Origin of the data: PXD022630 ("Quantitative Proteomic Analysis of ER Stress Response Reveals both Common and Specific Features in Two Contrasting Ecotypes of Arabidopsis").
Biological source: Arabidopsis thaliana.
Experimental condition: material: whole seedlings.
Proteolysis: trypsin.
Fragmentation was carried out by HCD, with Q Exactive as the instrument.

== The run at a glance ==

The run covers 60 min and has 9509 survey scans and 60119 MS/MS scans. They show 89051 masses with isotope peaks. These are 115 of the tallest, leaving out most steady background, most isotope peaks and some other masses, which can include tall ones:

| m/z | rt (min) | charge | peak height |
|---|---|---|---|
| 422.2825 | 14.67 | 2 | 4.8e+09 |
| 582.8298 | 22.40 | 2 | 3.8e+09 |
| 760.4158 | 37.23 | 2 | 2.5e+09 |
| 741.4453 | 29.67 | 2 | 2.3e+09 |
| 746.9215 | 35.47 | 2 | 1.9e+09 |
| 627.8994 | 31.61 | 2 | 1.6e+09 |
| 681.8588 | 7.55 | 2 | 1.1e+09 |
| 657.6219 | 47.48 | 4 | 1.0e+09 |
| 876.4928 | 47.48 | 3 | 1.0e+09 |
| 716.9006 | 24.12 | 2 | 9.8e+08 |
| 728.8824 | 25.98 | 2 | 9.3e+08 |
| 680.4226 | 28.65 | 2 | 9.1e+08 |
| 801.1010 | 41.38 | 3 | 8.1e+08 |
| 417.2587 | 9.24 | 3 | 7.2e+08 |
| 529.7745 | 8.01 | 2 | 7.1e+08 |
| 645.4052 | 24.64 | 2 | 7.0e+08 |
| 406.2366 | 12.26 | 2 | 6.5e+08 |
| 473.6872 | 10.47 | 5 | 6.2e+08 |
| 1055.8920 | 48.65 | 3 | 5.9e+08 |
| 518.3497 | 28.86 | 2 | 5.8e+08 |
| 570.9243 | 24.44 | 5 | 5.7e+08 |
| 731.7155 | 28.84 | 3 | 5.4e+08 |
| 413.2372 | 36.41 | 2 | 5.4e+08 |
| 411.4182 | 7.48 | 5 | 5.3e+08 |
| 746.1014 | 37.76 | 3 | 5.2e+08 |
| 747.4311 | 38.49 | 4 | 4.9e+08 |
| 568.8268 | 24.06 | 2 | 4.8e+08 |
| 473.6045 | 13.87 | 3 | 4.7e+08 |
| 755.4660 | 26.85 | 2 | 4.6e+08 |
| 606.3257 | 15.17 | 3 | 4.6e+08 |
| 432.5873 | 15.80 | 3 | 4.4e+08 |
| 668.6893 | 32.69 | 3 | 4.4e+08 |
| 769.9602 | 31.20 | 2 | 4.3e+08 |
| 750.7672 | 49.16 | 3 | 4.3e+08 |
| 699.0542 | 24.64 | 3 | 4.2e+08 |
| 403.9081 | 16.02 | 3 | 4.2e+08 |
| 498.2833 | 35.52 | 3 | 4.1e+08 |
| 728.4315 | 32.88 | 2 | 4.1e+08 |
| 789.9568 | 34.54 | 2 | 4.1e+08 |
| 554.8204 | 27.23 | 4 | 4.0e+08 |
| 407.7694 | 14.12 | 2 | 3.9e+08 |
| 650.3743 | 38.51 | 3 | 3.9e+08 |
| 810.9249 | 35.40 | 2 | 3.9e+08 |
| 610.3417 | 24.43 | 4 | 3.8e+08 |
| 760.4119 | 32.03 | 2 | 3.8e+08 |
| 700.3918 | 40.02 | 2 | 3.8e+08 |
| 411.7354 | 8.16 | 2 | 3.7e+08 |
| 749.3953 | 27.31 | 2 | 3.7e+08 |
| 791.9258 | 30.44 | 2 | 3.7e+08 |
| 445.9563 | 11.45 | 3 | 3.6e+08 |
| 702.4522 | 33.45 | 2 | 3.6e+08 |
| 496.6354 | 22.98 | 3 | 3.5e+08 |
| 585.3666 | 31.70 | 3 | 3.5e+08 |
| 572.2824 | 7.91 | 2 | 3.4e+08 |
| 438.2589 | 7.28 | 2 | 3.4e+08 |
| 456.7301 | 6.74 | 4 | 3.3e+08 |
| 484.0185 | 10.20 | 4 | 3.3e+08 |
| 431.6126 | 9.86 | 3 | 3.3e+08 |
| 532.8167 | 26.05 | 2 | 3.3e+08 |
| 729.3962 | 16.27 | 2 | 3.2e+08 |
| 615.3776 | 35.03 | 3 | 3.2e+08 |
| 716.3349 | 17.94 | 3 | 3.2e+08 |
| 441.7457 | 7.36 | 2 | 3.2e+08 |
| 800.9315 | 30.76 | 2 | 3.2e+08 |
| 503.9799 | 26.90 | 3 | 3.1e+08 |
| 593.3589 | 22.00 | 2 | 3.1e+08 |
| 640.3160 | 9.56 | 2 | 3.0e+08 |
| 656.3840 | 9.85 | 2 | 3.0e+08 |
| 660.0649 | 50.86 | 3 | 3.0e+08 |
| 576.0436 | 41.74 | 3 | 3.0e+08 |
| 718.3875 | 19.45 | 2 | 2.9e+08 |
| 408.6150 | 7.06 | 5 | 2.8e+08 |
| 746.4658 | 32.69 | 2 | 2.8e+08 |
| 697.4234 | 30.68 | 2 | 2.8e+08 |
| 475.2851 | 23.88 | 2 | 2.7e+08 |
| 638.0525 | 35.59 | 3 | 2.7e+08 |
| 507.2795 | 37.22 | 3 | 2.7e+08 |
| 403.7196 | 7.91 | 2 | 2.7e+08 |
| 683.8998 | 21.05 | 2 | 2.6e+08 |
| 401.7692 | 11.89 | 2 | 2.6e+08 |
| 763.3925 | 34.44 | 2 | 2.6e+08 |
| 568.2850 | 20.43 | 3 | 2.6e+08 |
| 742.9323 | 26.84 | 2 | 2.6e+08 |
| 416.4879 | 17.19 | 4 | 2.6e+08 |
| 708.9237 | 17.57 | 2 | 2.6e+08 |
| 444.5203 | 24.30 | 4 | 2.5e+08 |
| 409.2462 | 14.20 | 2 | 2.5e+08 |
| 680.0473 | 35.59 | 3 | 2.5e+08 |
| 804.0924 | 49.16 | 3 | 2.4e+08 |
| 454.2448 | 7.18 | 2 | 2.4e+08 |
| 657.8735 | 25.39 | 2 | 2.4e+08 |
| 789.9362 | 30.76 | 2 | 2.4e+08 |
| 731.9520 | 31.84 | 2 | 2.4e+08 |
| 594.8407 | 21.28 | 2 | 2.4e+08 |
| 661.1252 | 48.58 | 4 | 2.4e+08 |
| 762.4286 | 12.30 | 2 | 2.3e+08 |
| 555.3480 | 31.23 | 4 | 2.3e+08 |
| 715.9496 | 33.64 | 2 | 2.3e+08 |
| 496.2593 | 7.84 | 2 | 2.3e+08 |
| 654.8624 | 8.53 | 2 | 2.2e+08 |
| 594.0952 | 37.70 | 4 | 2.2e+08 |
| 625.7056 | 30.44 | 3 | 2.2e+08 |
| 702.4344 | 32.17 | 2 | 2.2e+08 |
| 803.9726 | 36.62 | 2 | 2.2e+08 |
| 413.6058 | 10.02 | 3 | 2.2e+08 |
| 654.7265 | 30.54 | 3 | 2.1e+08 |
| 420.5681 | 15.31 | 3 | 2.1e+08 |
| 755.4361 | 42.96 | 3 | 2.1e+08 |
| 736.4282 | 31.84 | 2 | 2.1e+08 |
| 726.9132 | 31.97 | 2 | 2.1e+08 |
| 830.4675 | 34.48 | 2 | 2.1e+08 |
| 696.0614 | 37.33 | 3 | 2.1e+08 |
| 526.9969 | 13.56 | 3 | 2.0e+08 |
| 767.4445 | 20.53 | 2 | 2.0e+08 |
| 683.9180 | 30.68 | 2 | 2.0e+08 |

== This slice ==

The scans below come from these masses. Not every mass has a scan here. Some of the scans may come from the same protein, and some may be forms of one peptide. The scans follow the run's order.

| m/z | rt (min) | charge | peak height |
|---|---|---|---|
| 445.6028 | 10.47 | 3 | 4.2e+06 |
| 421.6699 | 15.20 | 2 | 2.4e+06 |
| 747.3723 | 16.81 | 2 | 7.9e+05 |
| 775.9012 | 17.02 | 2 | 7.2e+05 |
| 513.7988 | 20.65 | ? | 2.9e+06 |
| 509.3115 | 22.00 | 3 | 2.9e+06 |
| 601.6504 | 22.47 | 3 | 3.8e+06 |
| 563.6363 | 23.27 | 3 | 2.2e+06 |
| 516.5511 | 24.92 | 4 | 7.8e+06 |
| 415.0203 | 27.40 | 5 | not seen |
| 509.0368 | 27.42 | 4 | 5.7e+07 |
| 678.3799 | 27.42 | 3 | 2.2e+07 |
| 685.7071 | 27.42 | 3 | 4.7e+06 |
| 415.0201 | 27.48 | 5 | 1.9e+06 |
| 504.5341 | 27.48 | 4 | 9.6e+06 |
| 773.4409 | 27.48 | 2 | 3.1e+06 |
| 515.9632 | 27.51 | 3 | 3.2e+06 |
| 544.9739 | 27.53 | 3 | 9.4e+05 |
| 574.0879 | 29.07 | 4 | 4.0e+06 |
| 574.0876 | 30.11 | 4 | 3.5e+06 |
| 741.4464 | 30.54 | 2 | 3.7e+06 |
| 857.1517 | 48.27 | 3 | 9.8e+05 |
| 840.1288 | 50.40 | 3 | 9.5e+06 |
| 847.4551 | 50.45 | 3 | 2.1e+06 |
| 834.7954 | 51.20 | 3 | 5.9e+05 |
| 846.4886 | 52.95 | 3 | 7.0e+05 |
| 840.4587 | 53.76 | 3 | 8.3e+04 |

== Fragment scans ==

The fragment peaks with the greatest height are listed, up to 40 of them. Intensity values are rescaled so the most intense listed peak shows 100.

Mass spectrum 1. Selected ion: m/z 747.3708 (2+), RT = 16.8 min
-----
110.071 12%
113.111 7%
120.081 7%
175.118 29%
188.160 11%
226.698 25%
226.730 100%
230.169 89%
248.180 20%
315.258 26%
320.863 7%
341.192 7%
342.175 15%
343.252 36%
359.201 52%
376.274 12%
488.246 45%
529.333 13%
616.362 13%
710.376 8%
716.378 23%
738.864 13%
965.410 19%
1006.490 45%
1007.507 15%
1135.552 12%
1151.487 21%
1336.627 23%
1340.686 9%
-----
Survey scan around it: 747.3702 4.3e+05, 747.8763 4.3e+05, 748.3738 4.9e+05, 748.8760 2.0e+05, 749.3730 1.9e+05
Candidates, best first:
1) (+229.16)-LWSSSTDEPSR [99%]
Fragment assignments:
* 230.169 = intact tag
* 359.201 = y3
* 488.246 = y4
* 1006.490 = b7
* 343.252 = b1
* 175.118 = y1
* 315.258 = a1
* 1151.487 = y10
* 965.410 = y9
* 1007.507 = b7 13C
* 342.175 = y3-NH3
* 738.864 = p-NH3²⁺
* 616.362 = b3
* 529.333 = b2
* 1135.552 = b8
* 341.192 = y3-H2O

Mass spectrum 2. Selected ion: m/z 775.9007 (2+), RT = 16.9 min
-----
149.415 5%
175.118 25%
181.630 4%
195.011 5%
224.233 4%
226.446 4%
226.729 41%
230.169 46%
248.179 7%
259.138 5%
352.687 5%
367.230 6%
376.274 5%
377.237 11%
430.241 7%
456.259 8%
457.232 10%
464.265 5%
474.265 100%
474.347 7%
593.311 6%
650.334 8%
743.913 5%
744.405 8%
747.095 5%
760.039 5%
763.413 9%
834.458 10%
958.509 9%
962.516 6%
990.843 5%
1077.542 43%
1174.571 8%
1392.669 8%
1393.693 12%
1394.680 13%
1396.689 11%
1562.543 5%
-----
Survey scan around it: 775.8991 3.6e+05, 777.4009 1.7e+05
Candidates, best first:
1) (+229.16)-FSQ(+0.98)GLAQDPTTR [99%]
Fragment assignments:
* 474.265 = y4
* 230.169 = intact tag
* 1077.542 = b8
* 175.118 = y1
* 377.237 = b1
* 834.458 = b6
* 457.232 = y4-NH3
* 763.413 = b5
* 958.509 = y9
* 650.334 = b4
* 456.259 = y4-H2O
* 1174.571 = b9
* 962.516 = b7
* 593.311 = b3
* 259.138 = y2-NH3
* 464.265 = b2

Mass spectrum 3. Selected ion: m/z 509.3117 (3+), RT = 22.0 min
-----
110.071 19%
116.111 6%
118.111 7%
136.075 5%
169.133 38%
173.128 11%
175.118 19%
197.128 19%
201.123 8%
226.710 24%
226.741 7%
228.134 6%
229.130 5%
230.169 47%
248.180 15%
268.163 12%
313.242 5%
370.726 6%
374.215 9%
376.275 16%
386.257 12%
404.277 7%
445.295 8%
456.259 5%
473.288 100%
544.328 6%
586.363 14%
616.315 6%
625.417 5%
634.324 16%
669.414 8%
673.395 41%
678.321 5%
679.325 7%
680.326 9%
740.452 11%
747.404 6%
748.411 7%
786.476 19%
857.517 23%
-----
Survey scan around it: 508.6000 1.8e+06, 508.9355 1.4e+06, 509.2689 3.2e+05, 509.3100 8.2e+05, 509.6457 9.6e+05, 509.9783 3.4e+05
Candidates, best first:
1) DK(+229.16)PVALSIVQAR [99%]
Fragment assignments:
* 473.288 = b2
* 230.169 = intact tag
* 673.395 = y6
* 169.133 = internal-PV-CO
* 857.517 = y8
* 197.128 = internal-PV
* 175.118 = y1
* 786.476 = y7
* 586.363 = y5
* 268.163 = internal-PVA
* 740.452 = b5
* 173.128 = internal-LS-CO
* 374.215 = y3
* 669.414 = b4
* 201.123 = internal-LS
* 445.295 = a2
* 228.134 = internal-VQ
* 370.726 = b5²⁺
* 625.417 = internal-K(+229.16)PVA
* 456.259 = b2-NH3
* 229.130 = y2-NH3

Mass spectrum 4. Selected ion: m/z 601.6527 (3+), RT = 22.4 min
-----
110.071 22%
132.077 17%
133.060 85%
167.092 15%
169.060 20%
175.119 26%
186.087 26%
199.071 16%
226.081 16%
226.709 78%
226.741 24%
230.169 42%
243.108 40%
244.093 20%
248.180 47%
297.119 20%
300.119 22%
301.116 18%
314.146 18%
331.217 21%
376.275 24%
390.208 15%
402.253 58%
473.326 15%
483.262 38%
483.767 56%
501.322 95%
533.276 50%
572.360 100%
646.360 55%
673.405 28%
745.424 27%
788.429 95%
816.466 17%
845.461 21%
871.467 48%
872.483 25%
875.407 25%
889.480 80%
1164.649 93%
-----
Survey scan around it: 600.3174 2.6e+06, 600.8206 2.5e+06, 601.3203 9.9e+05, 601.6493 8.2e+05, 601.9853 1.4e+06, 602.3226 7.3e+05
Candidates, best first:
1) (+229.16)-TAVATDTILNQQGQN [99%]
Fragment assignments:
* 572.360 = b4
* 788.429 = b6
* 501.322 = b3
* 133.060 = y1
* 889.480 = b7
* 402.253 = b2
* 871.467 = b7-H2O
* 230.169 = intact tag
* 243.108 = y2-H2O
* 673.405 = b5
* 186.087 = internal-QG
* 872.483 = b7-H2O 13C
* 331.217 = b1
* 244.093 = y2-NH3
* 314.146 = internal-QQG
* 301.116 = y3-NH3
* 473.326 = a3

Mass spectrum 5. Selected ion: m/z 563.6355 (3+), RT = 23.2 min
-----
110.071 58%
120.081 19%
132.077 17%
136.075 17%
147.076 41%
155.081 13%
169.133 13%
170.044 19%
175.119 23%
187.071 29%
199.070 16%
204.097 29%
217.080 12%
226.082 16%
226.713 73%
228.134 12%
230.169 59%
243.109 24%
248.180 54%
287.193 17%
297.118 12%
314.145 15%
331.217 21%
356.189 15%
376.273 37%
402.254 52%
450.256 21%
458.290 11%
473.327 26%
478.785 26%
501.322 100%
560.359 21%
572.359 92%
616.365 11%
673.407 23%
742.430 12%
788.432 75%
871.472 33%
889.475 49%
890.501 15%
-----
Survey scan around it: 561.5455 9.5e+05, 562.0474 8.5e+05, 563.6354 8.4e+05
Relative to scan 4, the neutral mass is about 114.05 Da lighter. Recurring here: that scan's b1, b2, b3, b4, b5, b6 and b7.
Candidates, best first:
1) (+229.16)-TAVATDTILNQQGQ [99%]
Fragment assignments:
* 501.322 = b3
* 572.359 = b4
* 788.432 = b6
* 230.169 = intact tag
* 402.254 = b2
* 889.475 = b7
* 147.076 = y1
* 871.472 = b7-H2O
* 204.097 = y2
* 187.071 = y2-NH3
* 473.327 = a3
* 243.109 = internal-NQ
* 673.407 = b5
* 331.217 = b1
* 199.070 = internal-TD-H2O
* 314.145 = y3-H2O
* 356.189 = internal-LNQ
* 217.080 = internal-TD
* 228.134 = internal-LN

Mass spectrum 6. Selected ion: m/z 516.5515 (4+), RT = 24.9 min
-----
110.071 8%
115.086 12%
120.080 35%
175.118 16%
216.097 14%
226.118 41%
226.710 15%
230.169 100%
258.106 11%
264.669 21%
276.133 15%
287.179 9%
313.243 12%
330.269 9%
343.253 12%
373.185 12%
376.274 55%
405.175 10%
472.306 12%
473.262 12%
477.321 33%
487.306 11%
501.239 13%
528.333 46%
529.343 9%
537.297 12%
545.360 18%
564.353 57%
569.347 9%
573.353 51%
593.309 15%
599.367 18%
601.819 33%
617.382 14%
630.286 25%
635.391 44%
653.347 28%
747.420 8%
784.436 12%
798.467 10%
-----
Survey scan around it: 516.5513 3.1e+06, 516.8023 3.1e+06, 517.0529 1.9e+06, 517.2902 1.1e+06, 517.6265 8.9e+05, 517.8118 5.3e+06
Candidates, best first:
1) TNK(+229.16)PQFQEIIASTK(+229.16) [99%]
Fragment assignments:
* 230.169 = intact tag
* 564.353 = y3
* 376.274 = y1
* 573.353 = b3
* 635.391 = y4
* 226.118 = internal-PQ
* 120.080 = imm. F
* 601.819 = b8²⁺
* 477.321 = y2
* 630.286 = internal-PQFQE
* 545.360 = a3
* 593.309 = b8-NH3²⁺
* 276.133 = internal-QF
* 216.097 = b2
* 617.382 = y4-H2O
* 501.239 = internal-PQFQ
* 472.306 = internal-NK(+229.16)
* 373.185 = internal-PQF
* 537.297 = b7²⁺
* 258.106 = internal-QE
* 405.175 = internal-FQE
* 798.467 = b5
* 287.179 = b3²⁺

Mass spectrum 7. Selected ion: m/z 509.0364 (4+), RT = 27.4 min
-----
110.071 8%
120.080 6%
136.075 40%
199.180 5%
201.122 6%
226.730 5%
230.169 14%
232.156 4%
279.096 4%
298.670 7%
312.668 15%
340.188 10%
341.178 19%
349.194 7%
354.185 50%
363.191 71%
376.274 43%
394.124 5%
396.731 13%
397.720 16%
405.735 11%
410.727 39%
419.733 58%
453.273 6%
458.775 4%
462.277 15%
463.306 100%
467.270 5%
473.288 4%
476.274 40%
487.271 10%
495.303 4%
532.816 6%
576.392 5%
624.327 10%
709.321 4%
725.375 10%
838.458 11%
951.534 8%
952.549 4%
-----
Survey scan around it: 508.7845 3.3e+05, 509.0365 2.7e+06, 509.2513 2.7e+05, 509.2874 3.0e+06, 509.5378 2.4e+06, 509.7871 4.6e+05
Candidates, best first:
1) (+229.16)-EQHTLIIYDDLSK(+229.16) [99%]
Fragment assignments:
* 463.306 = y2
* 363.191 = b4²⁺
* 419.733 = b5²⁺
* 354.185 = b4-H2O²⁺
* 376.274 = y1
* 136.075 = imm. Y
* 476.274 = b6²⁺
* 410.727 = b5-H2O²⁺
* 312.668 = b3²⁺
* 230.169 = intact tag
* 838.458 = b5
* 725.375 = b4
* 487.271 = b2
* 624.327 = b3
* 110.071 = imm. H
* 951.534 = b6
* 532.816 = b7²⁺
* 201.122 = internal-LS
* 394.124 = internal-YDD
* 576.392 = y3
* 467.270 = b6-H2O²⁺
* 232.156 = y2²⁺
* 279.096 = internal-YD
* 952.549 = b6 13C

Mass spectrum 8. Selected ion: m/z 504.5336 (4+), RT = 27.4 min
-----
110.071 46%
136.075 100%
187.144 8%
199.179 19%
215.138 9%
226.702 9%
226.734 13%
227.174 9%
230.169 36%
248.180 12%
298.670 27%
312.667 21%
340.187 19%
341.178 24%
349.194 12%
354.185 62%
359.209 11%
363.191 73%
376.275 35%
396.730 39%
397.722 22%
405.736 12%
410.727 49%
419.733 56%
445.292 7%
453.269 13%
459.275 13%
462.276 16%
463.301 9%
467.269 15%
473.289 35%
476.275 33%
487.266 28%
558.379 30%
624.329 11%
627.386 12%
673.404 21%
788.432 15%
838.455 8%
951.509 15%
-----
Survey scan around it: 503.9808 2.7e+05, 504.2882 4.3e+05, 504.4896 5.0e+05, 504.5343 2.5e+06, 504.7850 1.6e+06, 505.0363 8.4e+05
Relative to scan 7, the neutral mass is about 18.01 Da lighter. Recurring here: that scan's b2, b3, b3²⁺, b4²⁺, b5, b5²⁺, b6²⁺ and y1. Moved by the same mass: scan 7's y2 to 445.292, y3 to 558.379.
Candidates, best first:
1) (+229.16)-EQHTLIIYDDLS(-18.01)K(+229.16) [70%]
2) (+229.16)-EQHTLIIYDD(-18.01)LSK(+229.16) [10%]
3) another sequence or form [20%]
Fragment assignments (best match):
* 136.075 = imm. Y
* 363.191 = b4²⁺
* 354.185 = b4-H2O²⁺
* 419.733 = b5²⁺
* 410.727 = b5-H2O²⁺
* 110.071 = imm. H
* 230.169 = intact tag
* 376.275 = y1
* 476.275 = b6²⁺
* 558.379 = y3
* 487.266 = b2
* 312.667 = b3²⁺
* 673.404 = y4
* 199.179 = internal-LI-CO
* 788.432 = y5
* 467.269 = b6-H2O²⁺
* 459.275 = a2
* 624.329 = b3
* 359.209 = b1
* 227.174 = internal-LI
* 215.138 = internal-TL
* 187.144 = internal-TL-CO
* 838.455 = b5
* 445.292 = y2

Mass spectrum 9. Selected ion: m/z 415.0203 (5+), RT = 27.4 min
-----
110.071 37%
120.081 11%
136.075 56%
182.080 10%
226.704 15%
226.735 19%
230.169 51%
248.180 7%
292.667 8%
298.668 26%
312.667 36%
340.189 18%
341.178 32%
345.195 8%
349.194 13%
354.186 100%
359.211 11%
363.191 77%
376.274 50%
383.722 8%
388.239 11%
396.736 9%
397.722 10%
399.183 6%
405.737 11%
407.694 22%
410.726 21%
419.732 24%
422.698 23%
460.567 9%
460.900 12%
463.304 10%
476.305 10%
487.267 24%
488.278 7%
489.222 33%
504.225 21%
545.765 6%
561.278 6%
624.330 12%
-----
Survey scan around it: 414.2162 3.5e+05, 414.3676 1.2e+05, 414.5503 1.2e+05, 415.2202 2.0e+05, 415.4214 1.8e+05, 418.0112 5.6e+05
Against scan 7, the neutral mass is about 37.95 Da heavier. Recurring here: that scan's b2, b3, b3²⁺, b4²⁺, b5²⁺, y1 and y2.
Candidates, best first:
1) (+229.16)-EQHTLIIYDDLSK(+229.16) + a calcium ion in place of two protons (+37.947 Da) (site open) [90%]
Fragment assignments:
* 354.186 = b4-H2O²⁺
* 363.191 = b4²⁺
* 136.075 = imm. Y
* 230.169 = intact tag
* 376.274 = y1
* 110.071 = imm. H
* 312.667 = b3²⁺
* 487.267 = b2
* 419.732 = b5²⁺
* 422.698 = y5²⁺
* 410.726 = b5-H2O²⁺
* 504.225 = y6²⁺
* 624.330 = b3
* 359.211 = b1
* 463.304 = y2
* 488.278 = b2 13C

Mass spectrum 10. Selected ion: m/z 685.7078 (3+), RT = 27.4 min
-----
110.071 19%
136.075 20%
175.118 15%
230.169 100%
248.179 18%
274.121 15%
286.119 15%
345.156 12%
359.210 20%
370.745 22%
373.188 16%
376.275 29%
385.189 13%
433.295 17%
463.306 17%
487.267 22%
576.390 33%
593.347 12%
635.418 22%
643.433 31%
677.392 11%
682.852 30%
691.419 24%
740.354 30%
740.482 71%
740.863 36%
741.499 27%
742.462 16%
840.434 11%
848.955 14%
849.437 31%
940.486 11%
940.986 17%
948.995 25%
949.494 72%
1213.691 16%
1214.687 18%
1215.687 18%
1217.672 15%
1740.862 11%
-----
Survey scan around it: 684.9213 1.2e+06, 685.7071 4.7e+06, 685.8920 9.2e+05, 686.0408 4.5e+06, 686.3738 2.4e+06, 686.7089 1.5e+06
Candidates, best first: unassigned

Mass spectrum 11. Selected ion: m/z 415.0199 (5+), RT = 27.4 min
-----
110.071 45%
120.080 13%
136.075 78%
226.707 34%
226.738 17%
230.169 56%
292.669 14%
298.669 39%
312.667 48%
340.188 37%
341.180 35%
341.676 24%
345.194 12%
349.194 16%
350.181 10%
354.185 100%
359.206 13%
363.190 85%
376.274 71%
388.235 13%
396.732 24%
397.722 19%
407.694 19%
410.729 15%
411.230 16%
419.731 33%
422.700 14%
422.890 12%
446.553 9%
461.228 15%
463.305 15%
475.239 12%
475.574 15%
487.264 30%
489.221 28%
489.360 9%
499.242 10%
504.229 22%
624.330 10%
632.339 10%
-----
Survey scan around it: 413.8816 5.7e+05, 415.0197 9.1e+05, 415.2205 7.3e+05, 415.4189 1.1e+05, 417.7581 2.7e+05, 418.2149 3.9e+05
Same precursor as scan 9 and at about the same time. Recurring here: scan 9's b3, b3²⁺, b4²⁺, b5²⁺, y1, y2, y5²⁺ and y6²⁺.
Candidates, best first:
1) (+229.16)-EQHTLIIYDDLSK(+229.16), carrying a calcium ion in place of two protons (+37.947 Da) at an undetermined site [90%]
Fragment assignments:
* 354.185 = b4-H2O²⁺
* 363.190 = b4²⁺
* 136.075 = imm. Y
* 376.274 = y1
* 230.169 = intact tag
* 312.667 = b3²⁺
* 110.071 = imm. H
* 419.731 = b5²⁺
* 487.264 = b2
* 504.229 = y6²⁺
* 463.305 = y2
* 410.729 = b5-H2O²⁺
* 422.700 = y5²⁺
* 359.206 = b1
* 624.330 = b3

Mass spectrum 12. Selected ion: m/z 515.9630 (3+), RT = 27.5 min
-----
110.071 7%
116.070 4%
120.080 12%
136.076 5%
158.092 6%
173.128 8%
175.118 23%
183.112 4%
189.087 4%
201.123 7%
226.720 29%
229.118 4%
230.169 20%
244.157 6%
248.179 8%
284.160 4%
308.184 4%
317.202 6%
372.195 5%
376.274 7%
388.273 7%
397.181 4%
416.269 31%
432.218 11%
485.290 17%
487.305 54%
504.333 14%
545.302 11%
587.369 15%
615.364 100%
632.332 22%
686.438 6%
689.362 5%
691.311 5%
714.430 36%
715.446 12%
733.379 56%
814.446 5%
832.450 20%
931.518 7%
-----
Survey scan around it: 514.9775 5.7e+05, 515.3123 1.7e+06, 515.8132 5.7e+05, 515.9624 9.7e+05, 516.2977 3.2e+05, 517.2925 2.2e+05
Candidates, best first:
1) (+229.16)-SVAQVVTSLQER [99%]
Fragment assignments:
* 615.364 = b4
* 733.379 = y6
* 487.305 = b3
* 714.430 = b5
* 416.269 = b2
* 175.118 = y1
* 632.332 = y5
* 230.169 = intact tag
* 832.450 = y7
* 587.369 = a4
* 715.446 = b5 13C
* 432.218 = y3
* 545.302 = y4
* 173.128 = internal-VT-CO
* 201.123 = internal-VT
* 931.518 = y8
* 388.273 = a2
* 686.438 = a5
* 317.202 = b1
* 158.092 = y1-NH3
* 814.446 = y7-H2O
* 183.112 = internal-VT-H2O
* 189.087 = internal-TS

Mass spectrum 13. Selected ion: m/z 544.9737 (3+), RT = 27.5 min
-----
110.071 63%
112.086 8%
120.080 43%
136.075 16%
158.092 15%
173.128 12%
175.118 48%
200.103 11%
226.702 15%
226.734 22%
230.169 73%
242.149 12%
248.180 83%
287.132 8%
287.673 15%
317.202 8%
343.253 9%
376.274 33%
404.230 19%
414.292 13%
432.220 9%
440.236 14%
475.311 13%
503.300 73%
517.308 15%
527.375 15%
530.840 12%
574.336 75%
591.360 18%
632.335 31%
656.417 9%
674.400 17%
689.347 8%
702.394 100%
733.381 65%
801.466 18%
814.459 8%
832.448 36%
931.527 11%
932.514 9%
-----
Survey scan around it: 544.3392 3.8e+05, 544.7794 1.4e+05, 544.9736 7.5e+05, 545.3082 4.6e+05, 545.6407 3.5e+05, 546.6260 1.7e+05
Compared with scan 12, the neutral mass is about 87.03 Da heavier. The two peak together, so the shorter may have broken off the longer in the ion source. The peaks in common include scan 12's b1, y1, y3, y5, y6, y7 and y8. Moved by the same mass: scan 12's b2 to 503.300 (b3 here), b3 to 574.336 (b4 here), b4 to 702.394 (b5 here), b5 to 801.466 (b6 here).
Candidates, best first:
1) (+229.16)-SSVAQVVTSLQER [99%]
Fragment assignments:
* 702.394 = b5
* 574.336 = b4
* 503.300 = b3
* 230.169 = intact tag
* 733.381 = y6
* 175.118 = y1
* 832.448 = y7
* 632.335 = y5
* 404.230 = b2
* 801.466 = b6
* 674.400 = a5
* 158.092 = y1-NH3
* 475.311 = a3
* 242.149 = internal-LQ
* 931.527 = y8
* 200.103 = internal-AQ
* 432.220 = y3
* 932.514 = y8 13C
* 317.202 = b1
* 112.086 = imm. R-NH3
* 287.132 = y2-NH3

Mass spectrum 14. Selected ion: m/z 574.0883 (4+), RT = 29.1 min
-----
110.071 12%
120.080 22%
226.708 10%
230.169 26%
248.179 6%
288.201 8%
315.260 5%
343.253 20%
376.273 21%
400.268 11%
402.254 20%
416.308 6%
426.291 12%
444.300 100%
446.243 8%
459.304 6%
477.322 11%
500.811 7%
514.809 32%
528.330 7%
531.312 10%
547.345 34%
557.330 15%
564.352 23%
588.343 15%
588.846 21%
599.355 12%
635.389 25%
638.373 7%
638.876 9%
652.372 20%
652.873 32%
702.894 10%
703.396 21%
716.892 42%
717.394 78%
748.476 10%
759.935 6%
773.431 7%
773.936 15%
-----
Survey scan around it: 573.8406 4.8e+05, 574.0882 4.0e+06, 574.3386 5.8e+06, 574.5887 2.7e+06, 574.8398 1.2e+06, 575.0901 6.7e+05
Compared with scan 6, this peptide measures about 230.15 Da heavier. Recurring here: scan 6's y1, y2, y3 and y4. Moved by the same mass, divided by the ion's charge: that scan's b2 to 446.243, b3²⁺ to 402.254, b7²⁺ to 652.372, b8²⁺ to 716.892.
Candidates, best first:
1) (+229.16)-TN(+0.98)K(+229.16)PQFQEIIASTK(+229.16) [98%]
Fragment assignments:
* 716.892 = b8²⁺
* 514.809 = b5²⁺
* 230.169 = intact tag
* 635.389 = y4
* 564.352 = y3
* 120.080 = imm. F
* 588.846 = b6²⁺ 13C
* 376.273 = y1
* 402.254 = b3²⁺
* 652.372 = b7²⁺
* 588.343 = b6²⁺
* 477.322 = y2
* 748.476 = y5
* 446.243 = b2
* 773.431 = b9²⁺
* 459.304 = y2-H2O

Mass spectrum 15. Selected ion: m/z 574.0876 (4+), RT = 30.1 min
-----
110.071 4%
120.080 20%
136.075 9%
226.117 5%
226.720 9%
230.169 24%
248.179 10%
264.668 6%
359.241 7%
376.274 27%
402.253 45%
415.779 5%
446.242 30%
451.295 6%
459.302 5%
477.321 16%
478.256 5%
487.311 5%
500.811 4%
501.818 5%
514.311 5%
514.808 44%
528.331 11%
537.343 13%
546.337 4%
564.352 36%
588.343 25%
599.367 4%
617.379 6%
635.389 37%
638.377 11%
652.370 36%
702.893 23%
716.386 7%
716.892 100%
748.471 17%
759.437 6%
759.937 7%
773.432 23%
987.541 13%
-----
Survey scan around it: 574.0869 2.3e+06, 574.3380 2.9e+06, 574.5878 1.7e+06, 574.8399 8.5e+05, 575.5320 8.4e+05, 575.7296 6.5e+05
Same precursor as scan 14. Recurring here: that scan's b7²⁺, b8²⁺, b9²⁺, y1, y2, y3, y4 and y5.
Candidates, best first:
1) (+229.16)-TN(+0.98)K(+229.16)PQFQEIIASTK(+229.16) [98%]
Fragment assignments:
* 716.892 = b8²⁺
* 402.253 = b3²⁺
* 514.808 = b5²⁺
* 635.389 = y4
* 652.370 = b7²⁺
* 564.352 = y3
* 446.242 = b2
* 376.274 = y1
* 588.343 = b6²⁺
* 230.169 = intact tag
* 773.432 = b9²⁺
* 120.080 = imm. F
* 748.471 = y5
* 477.321 = y2
* 617.379 = y4-H2O
* 226.117 = internal-PQ
* 546.337 = y3-H2O

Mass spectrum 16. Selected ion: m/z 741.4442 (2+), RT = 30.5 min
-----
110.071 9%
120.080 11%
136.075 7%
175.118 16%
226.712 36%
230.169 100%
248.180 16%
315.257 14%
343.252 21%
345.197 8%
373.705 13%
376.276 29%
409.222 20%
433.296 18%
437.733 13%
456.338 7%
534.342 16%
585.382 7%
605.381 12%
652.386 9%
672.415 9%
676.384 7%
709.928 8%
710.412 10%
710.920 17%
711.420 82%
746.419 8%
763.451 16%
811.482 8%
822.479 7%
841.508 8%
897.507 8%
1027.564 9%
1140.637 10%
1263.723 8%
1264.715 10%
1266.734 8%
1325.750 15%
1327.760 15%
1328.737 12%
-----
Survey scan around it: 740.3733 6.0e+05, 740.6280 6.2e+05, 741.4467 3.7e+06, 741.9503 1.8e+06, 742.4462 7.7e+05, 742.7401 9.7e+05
Candidates, best first:
1) (+229.16)-LIESPAPGIISR [90%]
Fragment assignments:
* 230.169 = intact tag
* 343.252 = b1
* 175.118 = y1
* 315.257 = a1
* 672.415 = b4
* 897.507 = y9
* 456.338 = b2
* 585.382 = b3
* 822.479 = b6-H2O

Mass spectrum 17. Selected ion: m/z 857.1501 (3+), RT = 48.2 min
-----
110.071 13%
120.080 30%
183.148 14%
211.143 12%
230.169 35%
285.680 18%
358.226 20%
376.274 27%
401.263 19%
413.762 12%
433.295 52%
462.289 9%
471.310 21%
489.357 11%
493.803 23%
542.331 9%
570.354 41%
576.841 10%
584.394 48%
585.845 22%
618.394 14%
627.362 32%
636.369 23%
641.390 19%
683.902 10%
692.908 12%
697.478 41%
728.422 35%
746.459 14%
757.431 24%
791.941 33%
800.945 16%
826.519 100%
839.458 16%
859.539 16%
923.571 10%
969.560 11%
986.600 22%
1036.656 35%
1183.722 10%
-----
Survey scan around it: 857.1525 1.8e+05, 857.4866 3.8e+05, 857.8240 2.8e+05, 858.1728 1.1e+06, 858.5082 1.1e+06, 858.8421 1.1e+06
Candidates, best first:
1) (+229.16)-QILIEPIFAQW(+31.99)IQSAHGK(+229.16) [85%]
2) another sequence or form [15%]
Fragment assignments:
* 826.519 = b5
* 433.295 = y2
* 584.394 = b3
* 697.478 = b4
* 570.354 = y3
* 230.169 = intact tag
* 728.422 = y5
* 1036.656 = b7
* 120.080 = imm. F
* 376.274 = y1
* 471.310 = b2
* 358.226 = b1
* 641.390 = y4
* 285.680 = y3²⁺
* 839.458 = y6-NH3
* 183.148 = internal-PI-CO
* 110.071 = imm. H
* 211.143 = internal-PI
* 969.560 = y7
* 1183.722 = b8
* 923.571 = b6

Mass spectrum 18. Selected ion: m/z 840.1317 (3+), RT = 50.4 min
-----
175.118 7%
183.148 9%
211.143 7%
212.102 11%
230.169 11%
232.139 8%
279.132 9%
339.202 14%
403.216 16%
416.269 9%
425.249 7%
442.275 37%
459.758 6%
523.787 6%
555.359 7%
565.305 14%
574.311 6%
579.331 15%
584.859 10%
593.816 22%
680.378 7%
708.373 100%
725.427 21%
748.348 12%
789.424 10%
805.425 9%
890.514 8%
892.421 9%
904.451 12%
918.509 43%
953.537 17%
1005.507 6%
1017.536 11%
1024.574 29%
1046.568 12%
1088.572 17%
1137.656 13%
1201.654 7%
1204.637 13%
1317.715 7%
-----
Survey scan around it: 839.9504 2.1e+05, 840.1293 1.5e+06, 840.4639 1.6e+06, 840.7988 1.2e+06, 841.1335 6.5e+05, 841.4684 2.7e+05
Candidates, best first:
1) (+229.16)-SVYEPLQTGLIAIDSM(+15.99)IPIGR [99%]
Fragment assignments:
* 708.373 = b4
* 918.509 = b6
* 442.275 = y4
* 1024.574 = y10-CH4SO
* 725.427 = y7-CH4SO
* 1088.572 = y10
* 953.537 = y9-CH4SO
* 579.331 = b3
* 339.202 = internal-PLQ
* 1137.656 = y11-CH4SO
* 1204.637 = b9
* 904.451 = y8
* 1046.568 = b7
* 230.169 = intact tag
* 1017.536 = y9
* 789.424 = y7
* 416.269 = b2
* 183.148 = internal-PL-CO
* 805.425 = b5
* 232.139 = y2
* 890.514 = a6
* 555.359 = y5
* 1317.715 = b10
* 425.249 = y4-NH3
* 680.378 = a4
* 211.143 = internal-PL
* 1201.654 = y11
* 175.118 = y1

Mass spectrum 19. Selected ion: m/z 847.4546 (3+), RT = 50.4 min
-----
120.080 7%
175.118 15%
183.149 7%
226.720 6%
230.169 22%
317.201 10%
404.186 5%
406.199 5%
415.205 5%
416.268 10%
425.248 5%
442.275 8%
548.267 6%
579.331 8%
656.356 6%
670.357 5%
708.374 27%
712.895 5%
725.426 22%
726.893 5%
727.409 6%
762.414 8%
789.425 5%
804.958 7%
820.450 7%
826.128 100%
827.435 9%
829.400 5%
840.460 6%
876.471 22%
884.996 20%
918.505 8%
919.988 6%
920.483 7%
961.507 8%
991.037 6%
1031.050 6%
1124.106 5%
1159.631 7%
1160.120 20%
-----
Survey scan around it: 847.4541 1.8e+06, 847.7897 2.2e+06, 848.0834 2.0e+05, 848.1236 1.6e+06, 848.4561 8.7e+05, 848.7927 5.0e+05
Candidates, best first: unassigned

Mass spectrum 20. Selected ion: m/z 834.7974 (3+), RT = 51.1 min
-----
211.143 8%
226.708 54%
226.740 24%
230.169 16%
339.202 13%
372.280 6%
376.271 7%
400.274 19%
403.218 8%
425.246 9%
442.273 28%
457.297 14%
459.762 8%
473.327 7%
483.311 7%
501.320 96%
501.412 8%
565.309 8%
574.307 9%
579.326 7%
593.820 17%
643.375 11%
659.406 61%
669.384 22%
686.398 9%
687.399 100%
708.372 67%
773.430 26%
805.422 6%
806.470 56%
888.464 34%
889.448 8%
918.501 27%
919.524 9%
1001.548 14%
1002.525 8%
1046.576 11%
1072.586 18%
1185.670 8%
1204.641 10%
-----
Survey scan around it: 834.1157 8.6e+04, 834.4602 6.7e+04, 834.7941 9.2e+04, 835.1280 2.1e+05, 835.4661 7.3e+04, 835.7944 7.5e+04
Against scan 18, this peptide measures about 16.00 Da lighter. The peaks in common include scan 18's b3, b4, b5, b6, b7, b9 and y4. Moved by the same mass: that scan's y7 to 773.430, y8 to 888.464, y9 to 1001.548, y10 to 1072.586, y11 to 1185.670.
Candidates, best first:
1) (+229.16)-SVYEPLQTGLIAIDSMIPIGR [99%]
Fragment assignments:
* 708.372 = b4
* 888.464 = y8
* 442.273 = y4
* 918.501 = b6
* 773.430 = y7
* 669.384 = y6-NH3
* 1072.586 = y10
* 230.169 = intact tag
* 1001.548 = y9
* 339.202 = internal-PLQ
* 1046.576 = b7
* 1204.641 = b9
* 425.246 = y4-NH3
* 686.398 = y6
* 1185.670 = y11
* 579.326 = b3
* 805.422 = b5

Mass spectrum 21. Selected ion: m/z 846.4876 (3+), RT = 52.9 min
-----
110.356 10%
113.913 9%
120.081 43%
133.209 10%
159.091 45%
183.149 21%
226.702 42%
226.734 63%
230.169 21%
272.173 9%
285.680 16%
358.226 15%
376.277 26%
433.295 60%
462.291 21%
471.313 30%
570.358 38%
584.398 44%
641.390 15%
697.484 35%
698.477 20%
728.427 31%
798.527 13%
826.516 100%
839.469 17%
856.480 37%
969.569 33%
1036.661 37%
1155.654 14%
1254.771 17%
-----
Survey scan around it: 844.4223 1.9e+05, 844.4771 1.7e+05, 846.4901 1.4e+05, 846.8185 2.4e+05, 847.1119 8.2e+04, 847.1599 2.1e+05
Relative to scan 17, the neutral mass is about 31.99 Da lighter. The peaks in common include scan 17's b7, y1, y2, y3, y3²⁺, y4, y5 and y7.
Candidates, best first:
1) (+229.16)-QILIEPIFAQWIQSAHGK(+229.16) [99%]
Fragment assignments:
* 826.516 = b5
* 433.295 = y2
* 159.091 = imm. W
* 584.398 = b3
* 120.081 = imm. F
* 570.358 = y3
* 856.480 = y6
* 1036.661 = b7
* 697.484 = b4
* 969.569 = y7
* 728.427 = y5
* 471.313 = b2
* 376.277 = y1
* 230.169 = intact tag
* 698.477 = b4 13C
* 839.469 = y6-NH3
* 1254.771 = b9
* 285.680 = y3²⁺
* 358.226 = b1
* 641.390 = y4
* 1155.654 = y8
* 798.527 = a5

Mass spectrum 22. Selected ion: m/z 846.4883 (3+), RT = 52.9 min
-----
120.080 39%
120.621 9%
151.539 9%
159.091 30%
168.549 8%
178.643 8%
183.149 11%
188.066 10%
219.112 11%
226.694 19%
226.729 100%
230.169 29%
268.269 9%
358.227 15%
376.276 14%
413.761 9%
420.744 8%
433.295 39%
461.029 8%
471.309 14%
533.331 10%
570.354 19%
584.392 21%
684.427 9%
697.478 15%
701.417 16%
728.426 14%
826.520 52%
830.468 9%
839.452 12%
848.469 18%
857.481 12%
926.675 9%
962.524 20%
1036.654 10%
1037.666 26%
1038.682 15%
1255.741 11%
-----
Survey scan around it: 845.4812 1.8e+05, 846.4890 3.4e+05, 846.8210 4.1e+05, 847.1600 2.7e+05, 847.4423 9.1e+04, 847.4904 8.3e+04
The same precursor as scan 21 and at about the same time. Recurring here: that scan's b3, b4, b5, b7, y1, y2, y3 and y5.
Candidates, best first:
1) (+229.16)-QILIEPIFAQWIQSAHGK(+229.16) [99%]
Fragment assignments:
* 826.520 = b5
* 120.080 = imm. F
* 433.295 = y2
* 159.091 = imm. W
* 230.169 = intact tag
* 584.392 = b3
* 570.354 = y3
* 697.478 = b4
* 358.227 = b1
* 728.426 = y5
* 471.309 = b2
* 376.276 = y1
* 839.452 = y6-NH3
* 219.112 = internal-FA
* 1036.654 = b7

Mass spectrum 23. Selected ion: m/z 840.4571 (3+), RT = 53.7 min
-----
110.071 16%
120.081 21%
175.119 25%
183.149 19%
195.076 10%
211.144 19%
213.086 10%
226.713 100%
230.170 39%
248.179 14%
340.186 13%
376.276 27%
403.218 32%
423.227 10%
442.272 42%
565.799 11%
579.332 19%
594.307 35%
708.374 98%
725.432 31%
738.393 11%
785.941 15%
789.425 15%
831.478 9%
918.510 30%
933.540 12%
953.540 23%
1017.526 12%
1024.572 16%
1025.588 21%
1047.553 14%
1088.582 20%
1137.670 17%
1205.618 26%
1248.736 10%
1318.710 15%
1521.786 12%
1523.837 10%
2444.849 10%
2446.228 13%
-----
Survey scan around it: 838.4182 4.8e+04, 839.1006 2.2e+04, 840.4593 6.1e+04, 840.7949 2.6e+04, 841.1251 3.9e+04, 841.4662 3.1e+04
Compared with scan 18, this peptide measures about 0.98 Da heavier. The peaks in common include scan 18's b3, b4, b6, y1, y4, y7, y9 and y10. Shifted by that mass: scan 18's b7 to 1047.553, b9 to 1205.618, b10 to 1318.710.
Candidates, best first:
1) (+229.16)-SVYEPLQ(+0.98)TGLIAIDSM(+15.99)IPIGR [99%]
Fragment assignments:
* 708.374 = b4
* 442.272 = y4
* 230.170 = intact tag
* 725.432 = y7-CH4SO
* 918.510 = b6
* 1205.618 = b9
* 175.119 = y1
* 953.540 = y9-CH4SO
* 1088.582 = y10
* 579.332 = b3
* 1137.670 = y11-CH4SO
* 1024.572 = y10-CH4SO
* 1318.710 = b10
* 789.425 = y7
* 1047.553 = b7
* 340.186 = internal-EPL
* 1017.526 = y9

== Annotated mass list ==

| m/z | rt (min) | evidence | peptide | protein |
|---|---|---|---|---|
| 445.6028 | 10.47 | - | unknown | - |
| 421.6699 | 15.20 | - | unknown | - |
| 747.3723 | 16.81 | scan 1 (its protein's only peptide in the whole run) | (+229.16)-LWSSSTDEPSR | At2g40860/At2g40870 (rests on one peptide) |
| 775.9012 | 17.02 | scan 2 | (+229.16)-FSQ(+0.98)GLAQDPTTR | psaB |
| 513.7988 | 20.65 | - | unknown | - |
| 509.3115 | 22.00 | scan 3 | DK(+229.16)PVALSIVQAR | psaB |
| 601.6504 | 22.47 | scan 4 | (+229.16)-TAVATDTILNQQGQN | atpA |
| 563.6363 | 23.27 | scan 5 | (+229.16)-TAVATDTILNQQGQ | atpA |
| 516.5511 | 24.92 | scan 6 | TNK(+229.16)PQFQEIIASTK(+229.16) | atpA |
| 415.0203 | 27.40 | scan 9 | (+229.16)-EQHTLIIYDDLSK(+229.16) with a calcium ion in place of two protons (+37.947 Da); the site is not settled | atpA |
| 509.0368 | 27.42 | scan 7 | (+229.16)-EQHTLIIYDDLSK(+229.16) | atpA |
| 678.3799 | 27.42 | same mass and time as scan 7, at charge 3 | (+229.16)-EQHTLIIYDDLSK(+229.16) | atpA |
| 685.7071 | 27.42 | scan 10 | unknown | - |
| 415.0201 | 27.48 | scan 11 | (+229.16)-EQHTLIIYDDLSK(+229.16) with a calcium ion in place of two protons (+37.947 Da) (unlocalised) | atpA |
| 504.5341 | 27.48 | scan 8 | (+229.16)-EQHTLIIYDDLS(-18.01)K(+229.16) (site uncertain) | atpA |
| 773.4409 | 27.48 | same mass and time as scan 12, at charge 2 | (+229.16)-SVAQVVTSLQER | atpA |
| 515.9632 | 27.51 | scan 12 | (+229.16)-SVAQVVTSLQER | atpA |
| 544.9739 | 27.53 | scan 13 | (+229.16)-SSVAQVVTSLQER | atpA |
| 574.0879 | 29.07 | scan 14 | (+229.16)-TN(+0.98)K(+229.16)PQFQEIIASTK(+229.16) | atpA |
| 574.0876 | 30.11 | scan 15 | (+229.16)-TN(+0.98)K(+229.16)PQFQEIIASTK(+229.16) | atpA |
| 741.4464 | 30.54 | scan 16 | (+229.16)-LIESPAPGIISR | atpA |
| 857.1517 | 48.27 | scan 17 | (+229.16)-QILIEPIFAQW(+31.99)IQSAHGK(+229.16) | psaB |
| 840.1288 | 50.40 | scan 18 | (+229.16)-SVYEPLQTGLIAIDSM(+15.99)IPIGR | atpA |
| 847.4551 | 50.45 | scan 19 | unknown | - |
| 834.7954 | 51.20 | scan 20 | (+229.16)-SVYEPLQTGLIAIDSMIPIGR | atpA |
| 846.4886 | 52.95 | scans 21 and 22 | (+229.16)-QILIEPIFAQWIQSAHGK(+229.16) | psaB |
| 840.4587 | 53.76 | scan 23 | (+229.16)-SVYEPLQ(+0.98)TGLIAIDSM(+15.99)IPIGR | atpA |

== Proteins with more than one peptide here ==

- Scans 2, 3, 17, 21 and 22: 3 peptides of Photosystem I P700 chlorophyll a apoprotein A2 (psaB, P56767). These scans cover residues 8-19, 452-469 and 695-706 of its 734 residues.
- Scans 4, 5, 6, 7, 8, 9, 11, 12, 13, 14, 15, 16, 18, 20 and 23: 8 peptides of ATP synthase subunit alpha, chloroplastic (atpA, P56757). These scans cover residues 129-140, 142-162, 177-191, 204-216, 254-266 and 467-480 of its 507 residues.